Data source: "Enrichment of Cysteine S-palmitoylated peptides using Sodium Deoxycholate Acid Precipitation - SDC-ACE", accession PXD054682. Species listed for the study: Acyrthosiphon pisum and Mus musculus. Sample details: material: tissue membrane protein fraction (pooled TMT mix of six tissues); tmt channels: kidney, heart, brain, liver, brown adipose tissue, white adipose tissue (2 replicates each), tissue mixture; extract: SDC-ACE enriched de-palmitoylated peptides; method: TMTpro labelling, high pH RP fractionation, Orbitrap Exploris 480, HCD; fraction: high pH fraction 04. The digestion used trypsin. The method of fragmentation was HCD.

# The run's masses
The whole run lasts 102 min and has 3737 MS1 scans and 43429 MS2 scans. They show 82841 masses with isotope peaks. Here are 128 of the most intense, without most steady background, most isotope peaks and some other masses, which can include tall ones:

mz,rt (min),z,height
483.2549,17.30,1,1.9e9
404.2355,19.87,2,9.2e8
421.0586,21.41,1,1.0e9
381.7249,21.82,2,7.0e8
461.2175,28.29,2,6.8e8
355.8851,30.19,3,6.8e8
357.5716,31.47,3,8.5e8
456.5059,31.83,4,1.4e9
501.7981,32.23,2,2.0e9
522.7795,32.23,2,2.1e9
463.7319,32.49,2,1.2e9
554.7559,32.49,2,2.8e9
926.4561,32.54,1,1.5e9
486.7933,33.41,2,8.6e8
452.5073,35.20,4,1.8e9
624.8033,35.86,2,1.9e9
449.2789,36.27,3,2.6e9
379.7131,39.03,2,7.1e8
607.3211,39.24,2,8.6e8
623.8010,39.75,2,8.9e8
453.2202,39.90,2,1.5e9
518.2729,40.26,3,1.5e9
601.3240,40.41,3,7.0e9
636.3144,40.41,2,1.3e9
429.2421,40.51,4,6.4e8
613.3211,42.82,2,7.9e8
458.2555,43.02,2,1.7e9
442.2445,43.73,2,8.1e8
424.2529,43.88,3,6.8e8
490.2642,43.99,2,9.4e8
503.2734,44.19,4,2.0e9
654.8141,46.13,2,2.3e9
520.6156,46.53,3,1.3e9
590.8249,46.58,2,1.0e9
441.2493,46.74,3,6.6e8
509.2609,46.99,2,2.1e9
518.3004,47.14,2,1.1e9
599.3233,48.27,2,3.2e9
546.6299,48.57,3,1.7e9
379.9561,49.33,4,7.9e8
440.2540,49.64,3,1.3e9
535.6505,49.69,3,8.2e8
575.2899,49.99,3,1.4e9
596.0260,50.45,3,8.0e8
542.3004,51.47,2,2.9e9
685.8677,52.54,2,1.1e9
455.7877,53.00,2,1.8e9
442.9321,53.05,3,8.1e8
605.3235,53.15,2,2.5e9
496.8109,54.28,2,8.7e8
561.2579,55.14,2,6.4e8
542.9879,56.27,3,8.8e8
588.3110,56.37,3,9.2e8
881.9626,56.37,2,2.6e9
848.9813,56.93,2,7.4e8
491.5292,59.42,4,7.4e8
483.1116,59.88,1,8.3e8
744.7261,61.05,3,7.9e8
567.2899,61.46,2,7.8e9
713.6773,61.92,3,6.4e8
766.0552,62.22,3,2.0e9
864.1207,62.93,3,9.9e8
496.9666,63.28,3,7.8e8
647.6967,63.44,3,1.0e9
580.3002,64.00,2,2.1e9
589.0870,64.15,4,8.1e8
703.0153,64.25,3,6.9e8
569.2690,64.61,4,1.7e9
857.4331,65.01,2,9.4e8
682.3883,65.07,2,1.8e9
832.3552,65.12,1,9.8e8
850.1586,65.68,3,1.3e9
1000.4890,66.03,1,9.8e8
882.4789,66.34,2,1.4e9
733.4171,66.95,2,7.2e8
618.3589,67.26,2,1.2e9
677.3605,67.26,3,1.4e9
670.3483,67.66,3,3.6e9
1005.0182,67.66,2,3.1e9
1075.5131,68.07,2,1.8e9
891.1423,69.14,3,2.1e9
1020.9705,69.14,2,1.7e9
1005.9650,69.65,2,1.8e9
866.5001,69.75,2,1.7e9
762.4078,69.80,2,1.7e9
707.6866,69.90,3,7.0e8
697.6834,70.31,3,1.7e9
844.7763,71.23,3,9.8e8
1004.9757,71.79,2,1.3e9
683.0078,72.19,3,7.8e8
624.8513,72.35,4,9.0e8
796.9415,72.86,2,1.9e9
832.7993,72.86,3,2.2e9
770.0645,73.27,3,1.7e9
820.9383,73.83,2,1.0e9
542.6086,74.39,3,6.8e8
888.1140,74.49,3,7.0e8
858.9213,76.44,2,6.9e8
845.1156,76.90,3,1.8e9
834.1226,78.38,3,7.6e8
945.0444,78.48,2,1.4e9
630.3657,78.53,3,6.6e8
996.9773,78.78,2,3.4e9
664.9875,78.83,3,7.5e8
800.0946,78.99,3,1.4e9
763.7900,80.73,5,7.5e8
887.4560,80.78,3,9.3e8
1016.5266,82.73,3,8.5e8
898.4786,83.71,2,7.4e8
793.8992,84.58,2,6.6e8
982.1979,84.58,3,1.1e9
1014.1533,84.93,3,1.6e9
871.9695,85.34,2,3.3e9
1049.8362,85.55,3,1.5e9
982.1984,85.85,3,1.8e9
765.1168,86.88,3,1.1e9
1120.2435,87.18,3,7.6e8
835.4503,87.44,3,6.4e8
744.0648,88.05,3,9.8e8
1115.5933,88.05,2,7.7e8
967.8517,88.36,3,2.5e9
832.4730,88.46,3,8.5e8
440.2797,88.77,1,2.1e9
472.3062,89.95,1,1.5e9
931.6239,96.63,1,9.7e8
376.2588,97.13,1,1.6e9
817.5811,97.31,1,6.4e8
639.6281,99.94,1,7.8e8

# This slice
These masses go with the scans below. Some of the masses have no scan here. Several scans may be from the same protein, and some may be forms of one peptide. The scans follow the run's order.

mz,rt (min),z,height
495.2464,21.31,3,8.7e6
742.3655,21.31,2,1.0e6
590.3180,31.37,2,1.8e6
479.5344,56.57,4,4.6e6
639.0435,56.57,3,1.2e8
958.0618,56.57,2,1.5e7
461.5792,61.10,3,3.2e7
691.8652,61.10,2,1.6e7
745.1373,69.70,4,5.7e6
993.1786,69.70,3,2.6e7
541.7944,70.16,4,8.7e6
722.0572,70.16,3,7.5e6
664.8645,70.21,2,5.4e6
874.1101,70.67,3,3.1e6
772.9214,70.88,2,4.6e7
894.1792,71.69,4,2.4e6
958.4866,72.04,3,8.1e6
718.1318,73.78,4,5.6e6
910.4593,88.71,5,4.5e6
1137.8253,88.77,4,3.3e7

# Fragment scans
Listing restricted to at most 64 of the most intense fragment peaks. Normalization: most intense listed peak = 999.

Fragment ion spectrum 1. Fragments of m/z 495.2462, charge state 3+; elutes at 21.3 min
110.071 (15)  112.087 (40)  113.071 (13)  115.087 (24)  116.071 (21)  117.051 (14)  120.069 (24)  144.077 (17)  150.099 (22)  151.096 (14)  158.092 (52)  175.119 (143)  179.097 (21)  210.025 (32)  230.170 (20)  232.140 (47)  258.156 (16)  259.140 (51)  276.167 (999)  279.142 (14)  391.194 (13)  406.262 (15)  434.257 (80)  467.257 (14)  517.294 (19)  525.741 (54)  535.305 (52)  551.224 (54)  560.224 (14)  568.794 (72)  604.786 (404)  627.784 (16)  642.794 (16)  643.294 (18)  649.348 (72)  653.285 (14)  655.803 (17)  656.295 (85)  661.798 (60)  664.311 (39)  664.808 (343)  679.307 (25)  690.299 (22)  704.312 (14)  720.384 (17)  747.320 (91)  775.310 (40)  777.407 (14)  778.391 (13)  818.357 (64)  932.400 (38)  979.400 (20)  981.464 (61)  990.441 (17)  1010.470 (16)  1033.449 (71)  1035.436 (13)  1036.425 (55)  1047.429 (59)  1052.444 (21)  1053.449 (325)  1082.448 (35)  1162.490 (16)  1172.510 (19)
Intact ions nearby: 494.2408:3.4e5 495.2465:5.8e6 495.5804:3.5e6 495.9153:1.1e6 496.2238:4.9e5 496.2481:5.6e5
Fragment assignments: 175.119: y1, 276.167: y2, 391.194: y3, 551.224: y4, 525.741: y9++, 434.257: b1, 535.305: b2, 649.348: b3, 720.384: b4, 777.407: b5, 467.257: b6++, 604.786: b8++, 158.092: y1-NH3, 258.156: y2-H2O, 259.140: y2-NH3, 690.299: y5-NH3, 747.320: y6-NH3, 818.357: y7-NH3, 932.400: y8-NH3, 1033.449: y9-NH3, 517.294: b2-H2O, 406.262: a1, 112.087: R-NH3 immonium
Best candidate: [TMTpro]-ETNAGRC[Carbamidomethyl]DTR [99%]
From: Parathyroid hormone/parathyroid hormone-related peptide receptor (Pth1r, P41593)

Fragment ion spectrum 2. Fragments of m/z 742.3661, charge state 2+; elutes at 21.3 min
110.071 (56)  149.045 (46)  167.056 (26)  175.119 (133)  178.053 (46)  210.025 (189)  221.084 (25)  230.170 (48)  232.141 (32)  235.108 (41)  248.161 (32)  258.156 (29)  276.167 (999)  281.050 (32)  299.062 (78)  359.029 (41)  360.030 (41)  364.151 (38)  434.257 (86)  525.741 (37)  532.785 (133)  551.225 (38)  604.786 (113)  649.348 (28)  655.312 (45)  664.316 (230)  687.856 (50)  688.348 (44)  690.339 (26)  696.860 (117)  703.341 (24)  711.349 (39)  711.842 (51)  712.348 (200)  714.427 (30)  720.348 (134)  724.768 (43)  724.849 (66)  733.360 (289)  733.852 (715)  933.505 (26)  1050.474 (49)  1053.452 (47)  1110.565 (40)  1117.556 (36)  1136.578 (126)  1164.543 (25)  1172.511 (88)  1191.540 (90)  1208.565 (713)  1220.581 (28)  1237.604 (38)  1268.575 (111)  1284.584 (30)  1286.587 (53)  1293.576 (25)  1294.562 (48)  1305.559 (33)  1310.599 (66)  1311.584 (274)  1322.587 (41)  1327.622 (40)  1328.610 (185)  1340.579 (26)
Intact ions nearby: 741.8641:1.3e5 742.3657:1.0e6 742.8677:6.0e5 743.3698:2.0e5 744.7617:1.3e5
The same neutral mass as scan 1, at another charge and at about the same time. Recurring here: that scan's b1, b3, b8++, y1, y2, y4 and y9++.
Fragment assignments: 175.119: y1, 276.167: y2, 551.225: y4, 1050.474: y9, 525.741: y9++, 434.257: b1, 649.348: b3, 933.505: b6, 1208.565: b8, 604.786: b8++, 655.312: b9++, 258.156: y2-H2O, 1191.540: b8-NH3, 733.360: precursor-H2O++, 733.852: precursor-NH3++
Best candidate: [TMTpro]-ETNAGRC[Carbamidomethyl]DTR [98%]
From: Parathyroid hormone/parathyroid hormone-related peptide receptor (Pth1r, P41593)

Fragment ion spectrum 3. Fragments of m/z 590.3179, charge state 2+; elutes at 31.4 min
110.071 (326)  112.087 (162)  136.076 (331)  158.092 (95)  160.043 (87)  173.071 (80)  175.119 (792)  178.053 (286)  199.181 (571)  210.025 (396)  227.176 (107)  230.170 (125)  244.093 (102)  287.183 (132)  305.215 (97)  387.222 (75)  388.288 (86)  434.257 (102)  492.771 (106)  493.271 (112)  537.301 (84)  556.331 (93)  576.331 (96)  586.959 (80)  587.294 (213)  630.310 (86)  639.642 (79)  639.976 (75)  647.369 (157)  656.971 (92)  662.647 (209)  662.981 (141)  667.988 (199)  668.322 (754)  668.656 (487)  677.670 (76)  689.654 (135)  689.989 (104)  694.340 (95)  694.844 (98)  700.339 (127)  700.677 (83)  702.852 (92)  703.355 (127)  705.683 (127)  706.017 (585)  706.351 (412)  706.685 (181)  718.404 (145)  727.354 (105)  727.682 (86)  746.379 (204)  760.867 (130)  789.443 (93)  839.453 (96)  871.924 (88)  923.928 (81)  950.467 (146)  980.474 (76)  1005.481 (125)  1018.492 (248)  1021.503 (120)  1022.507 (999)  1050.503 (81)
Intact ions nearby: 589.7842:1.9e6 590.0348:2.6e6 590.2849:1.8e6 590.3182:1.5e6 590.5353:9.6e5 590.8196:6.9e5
Fragment assignments: 175.119: y1, 746.379: y8, 434.257: b1, 576.331: b3, 647.369: b4, 718.404: b5, 789.443: b6, 158.092: y1-NH3, 112.087: R-NH3 immonium, 305.215: intact tag
Best candidate: [TMTpro]-EAAAAASER [90%]
From: Protein mono-ADP-ribosyltransferase PARP12 (Parp12, Q8BZ20)

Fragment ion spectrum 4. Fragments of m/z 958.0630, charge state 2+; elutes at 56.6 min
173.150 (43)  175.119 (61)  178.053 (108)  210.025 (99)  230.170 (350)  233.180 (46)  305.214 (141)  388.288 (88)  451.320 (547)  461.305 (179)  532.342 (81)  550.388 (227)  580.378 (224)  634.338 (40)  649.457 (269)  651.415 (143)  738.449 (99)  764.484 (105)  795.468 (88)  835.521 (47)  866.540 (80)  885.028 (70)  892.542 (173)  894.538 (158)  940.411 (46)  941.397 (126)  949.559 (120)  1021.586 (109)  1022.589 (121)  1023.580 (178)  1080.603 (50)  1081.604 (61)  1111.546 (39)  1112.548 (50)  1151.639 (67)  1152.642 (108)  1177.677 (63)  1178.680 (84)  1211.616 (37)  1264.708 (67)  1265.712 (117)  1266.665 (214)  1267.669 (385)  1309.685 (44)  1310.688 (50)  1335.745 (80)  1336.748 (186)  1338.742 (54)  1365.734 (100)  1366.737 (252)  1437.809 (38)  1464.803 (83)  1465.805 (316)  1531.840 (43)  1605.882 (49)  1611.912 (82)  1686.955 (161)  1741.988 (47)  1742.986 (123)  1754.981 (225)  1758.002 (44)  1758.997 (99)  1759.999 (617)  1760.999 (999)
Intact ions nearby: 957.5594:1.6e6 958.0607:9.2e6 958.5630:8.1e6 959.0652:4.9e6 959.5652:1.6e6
Fragment assignments: 451.320: y1, 550.388: y2, 649.457: y3, 764.484: y4, 835.521: y5, 892.542: y6, 1021.586: y7, 1177.677: y9, 1264.708: y10, 1335.745: y11, 580.378: b2, 651.415: b3, 738.449: b4, 795.468: b5, 894.538: b6, 1023.580: b7, 1080.603: b8, 1151.639: b9, 1266.665: b10, 1365.734: b11, 1464.803: b12, 866.540: a6, 305.214: intact tag, 1022.589: y7 M+1, 1081.604: b8 M+1, 1178.680: y9 M+1
Best candidate: FK[TMTpro]ASGVEGADVVK[TMTpro] [99%]
From: Hexokinase-1 (Hk1, P17710)

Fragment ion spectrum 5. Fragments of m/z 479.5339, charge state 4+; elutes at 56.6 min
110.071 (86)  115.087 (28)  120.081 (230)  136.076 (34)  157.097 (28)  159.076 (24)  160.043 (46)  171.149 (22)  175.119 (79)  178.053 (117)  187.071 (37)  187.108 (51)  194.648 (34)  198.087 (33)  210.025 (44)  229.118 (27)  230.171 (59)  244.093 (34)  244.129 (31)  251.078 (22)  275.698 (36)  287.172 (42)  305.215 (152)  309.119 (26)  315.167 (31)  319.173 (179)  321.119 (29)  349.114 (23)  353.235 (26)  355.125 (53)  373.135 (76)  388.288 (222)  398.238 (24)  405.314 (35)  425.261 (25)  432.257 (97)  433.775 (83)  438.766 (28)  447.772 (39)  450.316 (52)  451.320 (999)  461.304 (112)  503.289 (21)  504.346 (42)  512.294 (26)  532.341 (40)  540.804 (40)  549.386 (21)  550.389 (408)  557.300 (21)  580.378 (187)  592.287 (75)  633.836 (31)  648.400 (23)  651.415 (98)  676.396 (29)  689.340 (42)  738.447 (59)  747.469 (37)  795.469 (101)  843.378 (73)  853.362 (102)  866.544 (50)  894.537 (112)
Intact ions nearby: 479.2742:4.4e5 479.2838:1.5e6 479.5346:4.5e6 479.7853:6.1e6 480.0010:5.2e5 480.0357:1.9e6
Same neutral mass as scan 4, in a different charge state and at about the same time. Recurring here: scan 4's b2, b3, b4, b5, b6, y1 and y2.
Fragment assignments: 451.320: y1, 550.389: y2, 275.698: y2++, 580.378: b2, 651.415: b3, 738.447: b4, 795.469: b5, 398.238: b5++, 894.537: b6, 447.772: b6++, 512.294: b7++, 540.804: b8++, 633.836: b10++, 438.766: b6-H2O++, 503.289: b7-H2O++, 866.544: a6, 157.097: internal GV, 159.076: internal AS, 187.071: internal EG, 229.118: internal VE, 244.093: internal GAD, 244.129: internal SGV, 315.167: internal ASGV, 373.135: internal EGAD, 504.346: internal K[TMTpro]A, 648.400: internal K[TMTpro]ASG, 120.081: F immonium, 305.215: intact tag
Best candidate: FK[TMTpro]ASGVEGADVVK[TMTpro] [99%]
From: Hexokinase-1 (Hk1, P17710)

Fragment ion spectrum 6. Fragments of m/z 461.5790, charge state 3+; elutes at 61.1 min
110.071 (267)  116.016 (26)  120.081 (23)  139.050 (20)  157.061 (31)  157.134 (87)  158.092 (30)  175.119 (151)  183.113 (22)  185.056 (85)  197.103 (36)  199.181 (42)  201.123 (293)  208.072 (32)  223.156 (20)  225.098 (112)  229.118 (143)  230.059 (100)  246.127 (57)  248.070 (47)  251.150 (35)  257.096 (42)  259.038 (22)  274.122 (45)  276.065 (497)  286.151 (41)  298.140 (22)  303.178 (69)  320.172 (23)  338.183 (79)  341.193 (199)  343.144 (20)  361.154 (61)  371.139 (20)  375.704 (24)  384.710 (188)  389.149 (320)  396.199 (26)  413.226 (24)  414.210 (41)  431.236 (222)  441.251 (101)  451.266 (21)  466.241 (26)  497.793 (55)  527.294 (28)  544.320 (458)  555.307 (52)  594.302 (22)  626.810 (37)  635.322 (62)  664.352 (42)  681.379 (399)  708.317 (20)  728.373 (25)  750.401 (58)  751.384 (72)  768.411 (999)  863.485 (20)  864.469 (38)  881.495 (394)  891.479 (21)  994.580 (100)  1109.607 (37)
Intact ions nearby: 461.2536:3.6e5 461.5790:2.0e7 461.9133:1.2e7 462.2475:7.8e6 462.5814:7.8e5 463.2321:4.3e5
Fragment assignments: 175.119: y1, 303.178: y2, 431.236: y3, 544.320: y4, 681.379: y5, 341.193: y5++, 768.411: y6, 384.710: y6++, 881.495: y7, 441.251: y7++, 994.580: y8, 497.793: y8++, 1109.607: y9, 555.307: y9++, 635.322: y10++, 274.122: b2, 389.149: b3, 158.092: y1-NH3, 286.151: y2-NH3, 413.226: y3-H2O, 414.210: y3-NH3, 527.294: y4-NH3, 664.352: y5-NH3, 750.401: y6-H2O, 751.384: y6-NH3, 375.704: y6-H2O++, 863.485: y7-H2O, 864.469: y7-NH3, 626.810: y10-NH3++, 371.139: b3-H2O, 246.127: a2, 361.154: a3, 183.113: internal LS-H2O, 197.103: internal SH-CO, 201.123: internal LS, 223.156: internal HL-CO, 225.098: internal SH, 229.118: internal DL, 248.070: internal C[Carbamidomethyl]D-CO, 251.150: internal HL, 276.065: internal C[Carbamidomethyl]D, 320.172: internal LSH-H2O, 338.183: internal LSH, 451.266: internal LLSH, 466.241: internal SHLQ, 110.071: H immonium
Best candidate: LC[Carbamidomethyl]DLLSHLQQR [99%]
From: Caspase recruitment domain-containing protein 19 (Card19, Q9D1I2)

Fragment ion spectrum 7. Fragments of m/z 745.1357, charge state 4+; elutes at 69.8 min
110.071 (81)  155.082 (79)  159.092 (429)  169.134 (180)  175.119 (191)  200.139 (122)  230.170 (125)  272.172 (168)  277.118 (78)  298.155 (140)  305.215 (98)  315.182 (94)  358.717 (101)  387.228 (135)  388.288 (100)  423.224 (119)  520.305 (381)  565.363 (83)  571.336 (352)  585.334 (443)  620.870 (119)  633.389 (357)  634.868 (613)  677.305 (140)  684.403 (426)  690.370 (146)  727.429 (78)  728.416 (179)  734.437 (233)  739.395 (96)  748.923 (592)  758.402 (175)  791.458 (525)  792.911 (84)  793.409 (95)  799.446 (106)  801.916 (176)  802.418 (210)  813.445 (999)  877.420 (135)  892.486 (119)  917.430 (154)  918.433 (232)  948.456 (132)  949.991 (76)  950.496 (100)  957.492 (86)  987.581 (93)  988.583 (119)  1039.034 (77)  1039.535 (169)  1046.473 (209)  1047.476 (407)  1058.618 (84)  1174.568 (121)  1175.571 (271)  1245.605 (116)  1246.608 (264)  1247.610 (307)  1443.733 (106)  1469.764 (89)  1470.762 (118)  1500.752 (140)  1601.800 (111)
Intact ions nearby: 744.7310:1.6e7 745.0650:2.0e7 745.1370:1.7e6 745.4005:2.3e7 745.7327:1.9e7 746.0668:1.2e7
Fragment assignments: 175.119: y1, 677.305: y5, 877.420: y7, 948.456: y8, 918.433: y17++, 758.402: b7++, 801.916: b8++, 792.911: b8-H2O++, 793.409: b8-NH3++, 949.991: b12-H2O++, 305.215: intact tag, 802.418: b8++ M+1, 950.496: b12-H2O++ M+1
Best candidate: [TMTpro]-K[TMTpro]YQNEEDSLGGSLATVC[Carbamidomethyl]DINR [90%]
From: 2-methoxy-6-polyprenyl-1,4-benzoquinol methylase, mitochondrial (Coq5, Q9CXI0)

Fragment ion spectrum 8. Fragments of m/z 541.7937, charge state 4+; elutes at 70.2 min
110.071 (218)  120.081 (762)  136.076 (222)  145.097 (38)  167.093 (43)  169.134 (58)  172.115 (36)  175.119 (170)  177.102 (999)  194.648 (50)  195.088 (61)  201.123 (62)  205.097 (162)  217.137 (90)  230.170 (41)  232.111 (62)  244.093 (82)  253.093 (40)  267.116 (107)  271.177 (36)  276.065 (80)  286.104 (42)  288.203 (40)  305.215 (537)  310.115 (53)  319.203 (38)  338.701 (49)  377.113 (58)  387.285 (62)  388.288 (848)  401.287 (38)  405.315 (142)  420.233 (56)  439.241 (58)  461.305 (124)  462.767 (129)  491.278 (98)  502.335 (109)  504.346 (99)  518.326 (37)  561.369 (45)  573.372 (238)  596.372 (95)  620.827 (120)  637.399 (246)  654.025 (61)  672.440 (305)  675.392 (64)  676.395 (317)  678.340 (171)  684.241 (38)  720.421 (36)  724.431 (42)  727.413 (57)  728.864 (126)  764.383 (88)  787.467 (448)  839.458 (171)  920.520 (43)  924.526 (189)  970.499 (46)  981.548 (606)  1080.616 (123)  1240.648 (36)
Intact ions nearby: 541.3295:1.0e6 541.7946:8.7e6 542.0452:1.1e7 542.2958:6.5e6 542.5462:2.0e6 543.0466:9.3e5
Fragment assignments: 175.119: y1, 288.203: y2, 401.287: y3, 502.335: y4, 573.372: y5, 672.440: y6, 787.467: y7, 981.548: y9, 491.278: y9++, 1080.616: y10, 678.340: y12++, 728.864: y13++, 764.383: y14++, 654.025: y15+++, 205.097: b2, 637.399: b3, 319.203: b3++, 271.177: y2-NH3, 177.102: a2, 167.093: internal GH-CO, 195.088: internal GH, 253.093: internal HD, 276.065: internal DC[Carbamidomethyl], 310.115: internal GHD, 377.113: internal TDC[Carbamidomethyl], 504.346: internal K[TMTpro]A, 720.421: internal K[TMTpro]ATD, 110.071: H immonium, 120.081: F immonium, 305.215: intact tag
Best candidate: GFK[TMTpro]ATDC[Carbamidomethyl]VGHDVATLLR [99%]
From: Hexokinase-1 (Hk1, P17710)

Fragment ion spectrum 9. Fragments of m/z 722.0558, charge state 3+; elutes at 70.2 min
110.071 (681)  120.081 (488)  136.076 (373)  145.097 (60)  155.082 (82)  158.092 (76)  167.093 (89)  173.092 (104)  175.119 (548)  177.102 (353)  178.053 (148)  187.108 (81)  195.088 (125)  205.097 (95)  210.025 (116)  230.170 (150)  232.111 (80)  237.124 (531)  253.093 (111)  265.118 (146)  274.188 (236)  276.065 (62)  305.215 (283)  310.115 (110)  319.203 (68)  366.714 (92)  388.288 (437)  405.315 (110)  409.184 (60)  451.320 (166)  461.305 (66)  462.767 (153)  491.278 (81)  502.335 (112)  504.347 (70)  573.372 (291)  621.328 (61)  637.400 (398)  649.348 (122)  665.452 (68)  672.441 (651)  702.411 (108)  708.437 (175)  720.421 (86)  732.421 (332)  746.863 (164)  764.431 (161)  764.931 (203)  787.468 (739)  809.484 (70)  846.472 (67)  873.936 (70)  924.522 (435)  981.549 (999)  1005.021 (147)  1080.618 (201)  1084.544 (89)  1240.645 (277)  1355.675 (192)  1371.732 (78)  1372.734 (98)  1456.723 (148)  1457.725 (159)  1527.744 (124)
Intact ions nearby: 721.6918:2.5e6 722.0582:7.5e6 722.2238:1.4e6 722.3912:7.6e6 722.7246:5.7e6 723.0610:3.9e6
Same neutral mass as scan 8, in a different charge state and at about the same time. Recurring here: that scan's y1, y4, y5, y6, y7, y9, y9++ and y10.
Fragment assignments: 175.119: y1, 502.335: y4, 573.372: y5, 672.441: y6, 787.468: y7, 981.549: y9, 491.278: y9++, 1080.618: y10, 1355.675: y12, 1456.723: y13, 205.097: b2, 637.400: b3, 319.203: b3++, 708.437: b4, 809.484: b5, 1084.544: b7, 746.863: b11++, 158.092: y1-NH3, 177.102: a2, 145.097: internal AT-CO, 155.082: internal AT-H2O, 167.093: internal GH-CO, 173.092: internal AT, 195.088: internal GH, 253.093: internal HD, 276.065: internal DC[Carbamidomethyl], 310.115: internal GHD, 409.184: internal VGHD, 504.347: internal K[TMTpro]A, 720.421: internal K[TMTpro]ATD, 110.071: H immonium, 120.081: F immonium, 305.215: intact tag, 1457.725: y13 M+1
Best candidate: GFK[TMTpro]ATDC[Carbamidomethyl]VGHDVATLLR [99%]
From: Hexokinase-1 (Hk1, P17710)

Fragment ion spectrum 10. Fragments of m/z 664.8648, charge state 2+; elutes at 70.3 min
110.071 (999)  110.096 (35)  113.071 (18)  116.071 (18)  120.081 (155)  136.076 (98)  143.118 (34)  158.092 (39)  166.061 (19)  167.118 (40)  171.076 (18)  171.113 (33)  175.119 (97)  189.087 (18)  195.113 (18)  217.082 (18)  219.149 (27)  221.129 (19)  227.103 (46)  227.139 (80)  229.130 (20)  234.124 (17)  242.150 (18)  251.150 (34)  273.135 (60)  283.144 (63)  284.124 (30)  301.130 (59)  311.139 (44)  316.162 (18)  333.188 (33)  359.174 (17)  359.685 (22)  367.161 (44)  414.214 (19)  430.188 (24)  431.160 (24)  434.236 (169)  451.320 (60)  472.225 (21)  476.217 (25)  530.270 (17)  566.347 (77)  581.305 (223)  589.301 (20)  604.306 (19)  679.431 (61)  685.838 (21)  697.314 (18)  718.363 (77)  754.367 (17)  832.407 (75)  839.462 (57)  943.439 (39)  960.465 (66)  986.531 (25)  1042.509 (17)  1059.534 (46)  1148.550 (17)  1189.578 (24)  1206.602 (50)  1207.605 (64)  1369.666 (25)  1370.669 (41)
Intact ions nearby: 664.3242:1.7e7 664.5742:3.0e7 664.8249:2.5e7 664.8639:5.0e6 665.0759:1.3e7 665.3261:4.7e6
Fragment assignments: 451.320: y1, 566.347: y2, 679.431: y3, 839.462: y4, 986.531: y5, 171.113: b2, 242.150: b3, 143.118: a2, 120.081: F immonium
Best candidate: GLATFC[Carbamidomethyl]LDK[TMTpro] [90%]
From: Membrane-associated progesterone receptor component 1 (Pgrmc1, O55022) (or a close relative)

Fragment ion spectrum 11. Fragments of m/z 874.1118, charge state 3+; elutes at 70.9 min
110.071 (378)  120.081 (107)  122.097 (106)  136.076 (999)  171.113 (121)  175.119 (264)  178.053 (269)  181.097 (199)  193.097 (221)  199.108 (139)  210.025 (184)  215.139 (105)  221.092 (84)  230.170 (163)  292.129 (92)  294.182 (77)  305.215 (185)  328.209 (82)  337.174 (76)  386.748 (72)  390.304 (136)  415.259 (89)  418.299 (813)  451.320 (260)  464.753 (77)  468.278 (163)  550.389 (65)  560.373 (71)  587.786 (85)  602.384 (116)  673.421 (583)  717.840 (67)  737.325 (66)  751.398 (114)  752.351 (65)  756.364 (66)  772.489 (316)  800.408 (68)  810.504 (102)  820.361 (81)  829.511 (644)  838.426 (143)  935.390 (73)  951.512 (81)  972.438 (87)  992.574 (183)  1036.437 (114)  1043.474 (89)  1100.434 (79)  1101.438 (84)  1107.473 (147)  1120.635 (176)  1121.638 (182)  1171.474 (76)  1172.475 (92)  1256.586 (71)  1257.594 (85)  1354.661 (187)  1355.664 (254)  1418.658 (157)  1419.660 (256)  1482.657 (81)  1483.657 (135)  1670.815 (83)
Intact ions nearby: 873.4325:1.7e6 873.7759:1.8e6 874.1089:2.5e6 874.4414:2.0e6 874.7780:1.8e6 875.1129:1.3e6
Fragment assignments: 451.320: y1, 550.389: y2, 810.504: y4, 337.174: b3++, 464.753: b6++, 587.786: b8++, 110.071: H immonium, 136.076: Y immonium, 305.215: intact tag
Best candidate: [TMTpro]-C[Carbamidomethyl]AHLAAMDVNGYSDPYVK[TMTpro] as its M+1 isotope [40%]; alternatively [TMTpro]-C[Carbamidomethyl]AHLAAMDVN[Deamidated]GYSDPYVK[TMTpro] [5%]
Deamidation and a 13C precursor both add about 1 Da.
From: Double C2-like domain-containing protein alpha (Doc2a, Q7TNF0), if the peptide is right

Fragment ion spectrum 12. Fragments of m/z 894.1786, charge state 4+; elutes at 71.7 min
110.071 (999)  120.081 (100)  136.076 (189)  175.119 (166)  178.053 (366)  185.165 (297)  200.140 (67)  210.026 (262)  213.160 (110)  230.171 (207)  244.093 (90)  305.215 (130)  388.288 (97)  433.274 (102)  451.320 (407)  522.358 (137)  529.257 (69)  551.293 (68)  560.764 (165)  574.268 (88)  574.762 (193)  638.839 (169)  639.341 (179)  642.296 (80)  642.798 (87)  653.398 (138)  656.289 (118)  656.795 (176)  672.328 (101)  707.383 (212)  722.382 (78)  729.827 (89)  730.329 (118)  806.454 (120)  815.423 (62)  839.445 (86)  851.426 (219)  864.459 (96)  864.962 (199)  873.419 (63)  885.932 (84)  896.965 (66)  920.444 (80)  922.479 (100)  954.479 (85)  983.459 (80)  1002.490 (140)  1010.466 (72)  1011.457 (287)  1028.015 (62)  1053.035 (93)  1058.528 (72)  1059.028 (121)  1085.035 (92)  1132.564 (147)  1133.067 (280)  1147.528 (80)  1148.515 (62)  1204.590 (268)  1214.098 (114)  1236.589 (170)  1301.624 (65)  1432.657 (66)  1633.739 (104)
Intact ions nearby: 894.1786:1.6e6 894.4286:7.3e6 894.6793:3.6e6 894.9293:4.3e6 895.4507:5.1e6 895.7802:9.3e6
Fragment assignments: 451.320: y1, 522.358: y2, 653.398: y3, 864.459: y12++, 1058.528: y15++, 433.274: b1, 722.382: b4, 851.426: b5, 1011.457: b6, 1148.515: b7, 574.762: b7++, 656.289: b8++, 729.827: b9++, 1204.590: y17-H2O++, 983.459: a6, 110.071: H immonium, 120.081: F immonium, 136.076: Y immonium, 305.215: intact tag, 656.795: b8++ M+1, 730.329: b9++ M+1, 1059.028: y15++ M+1
Best candidate: [TMTpro]-QMGTEC[Carbamidomethyl]HYFIC[Carbamidomethyl]DVGNREEVYQMAK[TMTpro] [90%]
From: Short-chain dehydrogenase/reductase 3 (Dhrs3, O88876)

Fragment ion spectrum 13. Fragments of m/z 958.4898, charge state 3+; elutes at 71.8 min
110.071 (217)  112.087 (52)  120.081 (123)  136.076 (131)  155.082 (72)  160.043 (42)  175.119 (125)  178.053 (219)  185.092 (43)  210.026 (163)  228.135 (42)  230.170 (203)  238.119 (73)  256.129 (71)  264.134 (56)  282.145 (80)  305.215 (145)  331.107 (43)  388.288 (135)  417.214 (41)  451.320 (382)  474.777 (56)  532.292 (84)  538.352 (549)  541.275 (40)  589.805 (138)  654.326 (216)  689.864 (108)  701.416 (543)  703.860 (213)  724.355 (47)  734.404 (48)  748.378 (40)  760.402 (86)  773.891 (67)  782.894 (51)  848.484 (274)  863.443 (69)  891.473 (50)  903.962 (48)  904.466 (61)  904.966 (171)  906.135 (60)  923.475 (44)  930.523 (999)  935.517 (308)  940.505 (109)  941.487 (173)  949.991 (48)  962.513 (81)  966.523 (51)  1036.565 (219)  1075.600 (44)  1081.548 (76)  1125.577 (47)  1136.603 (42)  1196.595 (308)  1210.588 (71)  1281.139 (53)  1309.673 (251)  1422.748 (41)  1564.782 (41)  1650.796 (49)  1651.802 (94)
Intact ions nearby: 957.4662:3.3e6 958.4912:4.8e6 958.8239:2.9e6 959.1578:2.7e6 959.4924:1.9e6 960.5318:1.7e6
Fragment assignments: 451.320: y1, 538.352: y2, 701.416: y3, 848.484: y4, 935.517: y5, 1036.565: y6, 1196.595: y7, 1309.673: y8, 256.129: b3, 1564.782: b12, 782.894: b12++, 238.119: b3-H2O, 724.355: b11-H2O++, 773.891: b12-H2O++, 228.135: a3, 155.082: internal GP, 185.092: internal PS, 264.134: internal PPS-H2O, 282.145: internal PPS, 734.404: internal AK[TMTpro]DD, 966.523: internal PSYAK[TMTpro]D, 120.081: F immonium, 136.076: Y immonium, 305.215: intact tag
Best candidate: TGPPSYAK[TMTpro]DDEVIC[Carbamidomethyl]TSFYSK[TMTpro] [90%]
From: Laminin subunit alpha-2 (Lama2, Q60675)

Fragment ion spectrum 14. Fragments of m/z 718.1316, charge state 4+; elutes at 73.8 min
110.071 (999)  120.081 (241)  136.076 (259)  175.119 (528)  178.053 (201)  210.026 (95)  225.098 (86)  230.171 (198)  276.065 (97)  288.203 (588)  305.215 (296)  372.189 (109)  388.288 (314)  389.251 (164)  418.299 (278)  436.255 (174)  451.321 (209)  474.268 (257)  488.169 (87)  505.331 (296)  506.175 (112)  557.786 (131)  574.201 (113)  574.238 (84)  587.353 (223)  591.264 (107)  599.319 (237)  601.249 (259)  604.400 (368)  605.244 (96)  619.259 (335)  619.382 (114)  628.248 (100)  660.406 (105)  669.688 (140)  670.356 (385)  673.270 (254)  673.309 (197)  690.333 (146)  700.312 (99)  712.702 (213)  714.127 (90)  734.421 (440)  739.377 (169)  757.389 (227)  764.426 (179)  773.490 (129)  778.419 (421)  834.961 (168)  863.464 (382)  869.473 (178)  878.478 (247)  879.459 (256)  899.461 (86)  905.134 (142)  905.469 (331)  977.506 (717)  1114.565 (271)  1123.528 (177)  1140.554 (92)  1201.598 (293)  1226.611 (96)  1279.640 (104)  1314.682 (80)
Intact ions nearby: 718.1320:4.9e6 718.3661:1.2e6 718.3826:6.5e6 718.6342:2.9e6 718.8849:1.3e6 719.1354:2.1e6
Fragment assignments: 175.119: y1, 288.203: y2, 474.268: y4, 587.353: y5, 734.421: y6, 863.464: y7, 977.506: y8, 1114.565: y9, 557.786: y9++, 1201.598: y10, 1314.682: y11, 1226.611: y18++, 418.299: b1, 505.331: b2, 604.400: b3, 764.426: b4, 879.459: b5, 1123.528: b7, 778.419: b8++, 834.961: b9++, 878.478: b10++, 669.688: b12+++, 712.702: b13+++, 869.473: b10-H2O++, 225.098: internal SH, 276.065: internal C[Carbamidomethyl]D, 110.071: H immonium, 120.081: F immonium, 305.215: intact tag
Best candidate: [TMTpro]-ISVC[Carbamidomethyl]DEDK[TMTpro]LSHNEFIGEIR [99%]
From: Double C2-like domain-containing protein alpha (Doc2a, Q7TNF0)

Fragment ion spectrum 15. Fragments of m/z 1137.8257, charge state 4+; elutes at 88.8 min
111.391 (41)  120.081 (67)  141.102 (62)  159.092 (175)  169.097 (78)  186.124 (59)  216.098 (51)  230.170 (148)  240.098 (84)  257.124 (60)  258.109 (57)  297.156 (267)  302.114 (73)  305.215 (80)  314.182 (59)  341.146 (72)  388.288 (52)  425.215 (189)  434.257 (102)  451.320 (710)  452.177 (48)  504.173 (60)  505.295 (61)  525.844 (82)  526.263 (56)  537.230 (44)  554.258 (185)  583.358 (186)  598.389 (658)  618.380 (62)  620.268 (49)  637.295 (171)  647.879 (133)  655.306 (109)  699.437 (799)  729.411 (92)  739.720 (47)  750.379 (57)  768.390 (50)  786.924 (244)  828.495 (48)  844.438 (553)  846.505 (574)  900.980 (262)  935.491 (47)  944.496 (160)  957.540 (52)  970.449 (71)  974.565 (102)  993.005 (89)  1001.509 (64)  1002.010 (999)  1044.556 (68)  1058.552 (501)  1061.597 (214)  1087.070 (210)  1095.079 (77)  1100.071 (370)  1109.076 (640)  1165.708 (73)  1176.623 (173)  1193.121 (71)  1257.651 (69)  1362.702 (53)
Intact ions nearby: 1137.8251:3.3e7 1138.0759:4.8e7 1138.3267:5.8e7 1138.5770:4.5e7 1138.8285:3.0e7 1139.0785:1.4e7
Fragment assignments: 451.320: y1, 598.389: y2, 699.437: y3, 846.505: y4, 974.565: y5, 1061.597: y6, 1176.623: y7, 1362.702: y8, 434.257: b1, 505.295: b2, 618.380: b3, 525.844: b4++, 1165.708: b5, 583.358: b5++, 647.879: b6++, 729.411: b7++, 786.924: b8++, 844.438: b9++, 900.980: b10++, 944.496: b11++, 1002.010: b12++, 1058.552: b13++, 1109.076: b14++, 1193.121: b16++, 828.495: y4-H2O, 957.540: y5-NH3, 935.491: b11-H2O++, 993.005: b12-H2O++, 1100.071: b14-H2O++, 141.102: internal PA-CO, 169.097: internal PA, 216.098: internal SQ, 240.098: internal QE-H2O, 257.124: internal QQ, 258.109: internal QE, 297.156: internal PAQ, 302.114: internal DW, 425.215: internal PAQQ, 504.173: internal SDWD, 554.258: internal PAQQE, 655.306: internal PAQQET, 120.081: F immonium, 159.092: W immonium, 305.215: intact tag
Best candidate: [TMTpro]-EALK[TMTpro]DEYDDLSDLTPAQQETLSDWDSQFTFK[TMTpro] [99%]
From: Membrane-associated progesterone receptor component 1 (Pgrmc1, O55022)

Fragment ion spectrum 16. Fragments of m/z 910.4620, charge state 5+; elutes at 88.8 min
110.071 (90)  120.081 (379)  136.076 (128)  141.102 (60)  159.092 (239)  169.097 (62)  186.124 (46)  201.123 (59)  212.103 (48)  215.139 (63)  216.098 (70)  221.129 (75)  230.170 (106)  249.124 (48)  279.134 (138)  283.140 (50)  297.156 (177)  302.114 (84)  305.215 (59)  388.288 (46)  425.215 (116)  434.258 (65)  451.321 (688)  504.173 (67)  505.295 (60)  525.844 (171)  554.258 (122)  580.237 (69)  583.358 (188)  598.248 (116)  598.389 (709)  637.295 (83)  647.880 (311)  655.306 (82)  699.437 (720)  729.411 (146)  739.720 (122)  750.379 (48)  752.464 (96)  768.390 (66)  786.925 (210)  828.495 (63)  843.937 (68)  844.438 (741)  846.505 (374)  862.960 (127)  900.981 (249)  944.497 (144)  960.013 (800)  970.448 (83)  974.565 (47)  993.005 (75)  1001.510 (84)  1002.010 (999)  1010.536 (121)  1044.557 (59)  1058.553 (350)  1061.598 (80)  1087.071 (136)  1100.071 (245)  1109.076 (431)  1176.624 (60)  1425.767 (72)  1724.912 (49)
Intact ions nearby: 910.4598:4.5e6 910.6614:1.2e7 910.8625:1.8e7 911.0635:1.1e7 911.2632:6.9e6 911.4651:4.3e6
Same neutral mass as scan 15, at another charge and at about the same time. The peaks in common include that scan's b14++, y1, y2, y3, y4, y5, y6 and y7.
Fragment assignments: 451.321: y1, 598.389: y2, 699.437: y3, 846.505: y4, 974.565: y5, 1061.598: y6, 1176.624: y7, 434.258: b1, 505.295: b2, 525.844: b4++, 583.358: b5++, 647.880: b6++, 729.411: b7++, 786.925: b8++, 844.438: b9++, 900.981: b10++, 944.497: b11++, 1002.010: b12++, 1058.553: b13++, 1109.076: b14++, 828.495: y4-H2O, 993.005: b12-H2O++, 1100.071: b14-H2O++, 141.102: internal PA-CO, 169.097: internal PA, 201.123: internal LS, 215.139: internal LT, 216.098: internal SQ, 221.129: internal FT-CO, 249.124: internal FT, 297.156: internal PAQ, 302.114: internal DW, 425.215: internal PAQQ, 504.173: internal SDWD, 554.258: internal PAQQE, 655.306: internal PAQQET, 120.081: F immonium, 136.076: Y immonium, 159.092: W immonium, 305.215: intact tag
Best candidate: [TMTpro]-EALK[TMTpro]DEYDDLSDLTPAQQETLSDWDSQFTFK[TMTpro] [99%]
From: Membrane-associated progesterone receptor component 1 (Pgrmc1, O55022)

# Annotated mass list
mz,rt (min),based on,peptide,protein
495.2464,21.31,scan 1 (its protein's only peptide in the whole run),[TMTpro]-ETNAGRC[Carbamidomethyl]DTR,Pth1r (rests on one peptide)
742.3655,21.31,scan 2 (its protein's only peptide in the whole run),[TMTpro]-ETNAGRC[Carbamidomethyl]DTR,Pth1r (rests on one peptide)
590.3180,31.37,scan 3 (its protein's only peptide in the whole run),[TMTpro]-EAAAAASER,Parp12 (rests on one peptide)
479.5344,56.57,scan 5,FK[TMTpro]ASGVEGADVVK[TMTpro],Hk1
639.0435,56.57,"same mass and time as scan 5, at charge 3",FK[TMTpro]ASGVEGADVVK[TMTpro],Hk1
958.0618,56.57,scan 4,FK[TMTpro]ASGVEGADVVK[TMTpro],Hk1
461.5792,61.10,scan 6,LC[Carbamidomethyl]DLLSHLQQR,Card19
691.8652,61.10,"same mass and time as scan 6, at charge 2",LC[Carbamidomethyl]DLLSHLQQR,Card19
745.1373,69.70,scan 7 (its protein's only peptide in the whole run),[TMTpro]-K[TMTpro]YQNEEDSLGGSLATVC[Carbamidomethyl]DINR,Coq5 (rests on one peptide)
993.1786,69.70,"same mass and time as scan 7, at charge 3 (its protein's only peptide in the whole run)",[TMTpro]-K[TMTpro]YQNEEDSLGGSLATVC[Carbamidomethyl]DINR,Coq5 (rests on one peptide)
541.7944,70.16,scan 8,GFK[TMTpro]ATDC[Carbamidomethyl]VGHDVATLLR,Hk1
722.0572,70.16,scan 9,GFK[TMTpro]ATDC[Carbamidomethyl]VGHDVATLLR,Hk1
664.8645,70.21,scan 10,GLATFC[Carbamidomethyl]LDK[TMTpro],Pgrmc1 (or a close relative)
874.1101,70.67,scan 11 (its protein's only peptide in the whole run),[TMTpro]-C[Carbamidomethyl]AHLAAMDVNGYSDPYVK[TMTpro] as its M+1 isotope (only a guess),"Doc2a, if the peptide is right (rests on one peptide)"
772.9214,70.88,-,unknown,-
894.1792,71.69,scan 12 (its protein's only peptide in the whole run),[TMTpro]-QMGTEC[Carbamidomethyl]HYFIC[Carbamidomethyl]DVGNREEVYQMAK[TMTpro],Dhrs3 (rests on one peptide)
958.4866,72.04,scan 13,TGPPSYAK[TMTpro]DDEVIC[Carbamidomethyl]TSFYSK[TMTpro],Lama2
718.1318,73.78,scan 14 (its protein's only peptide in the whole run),[TMTpro]-ISVC[Carbamidomethyl]DEDK[TMTpro]LSHNEFIGEIR,Doc2a (rests on one peptide)
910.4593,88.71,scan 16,[TMTpro]-EALK[TMTpro]DEYDDLSDLTPAQQETLSDWDSQFTFK[TMTpro],Pgrmc1
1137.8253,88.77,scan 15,[TMTpro]-EALK[TMTpro]DEYDDLSDLTPAQQETLSDWDSQFTFK[TMTpro],Pgrmc1

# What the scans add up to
- Scans 4, 5, 8 and 9: 2 peptides of Hexokinase-1 (Hk1, P17710). These scans cover residues 231-243 and 678-694 of its 974 residues.
- Scans 10, 15 and 16: 2 peptides of Membrane-associated progesterone receptor component 1 (Pgrmc1, O55022). These scans cover residues 124-163 of its 195 residues. 1 of the peptides could also come from a close relative.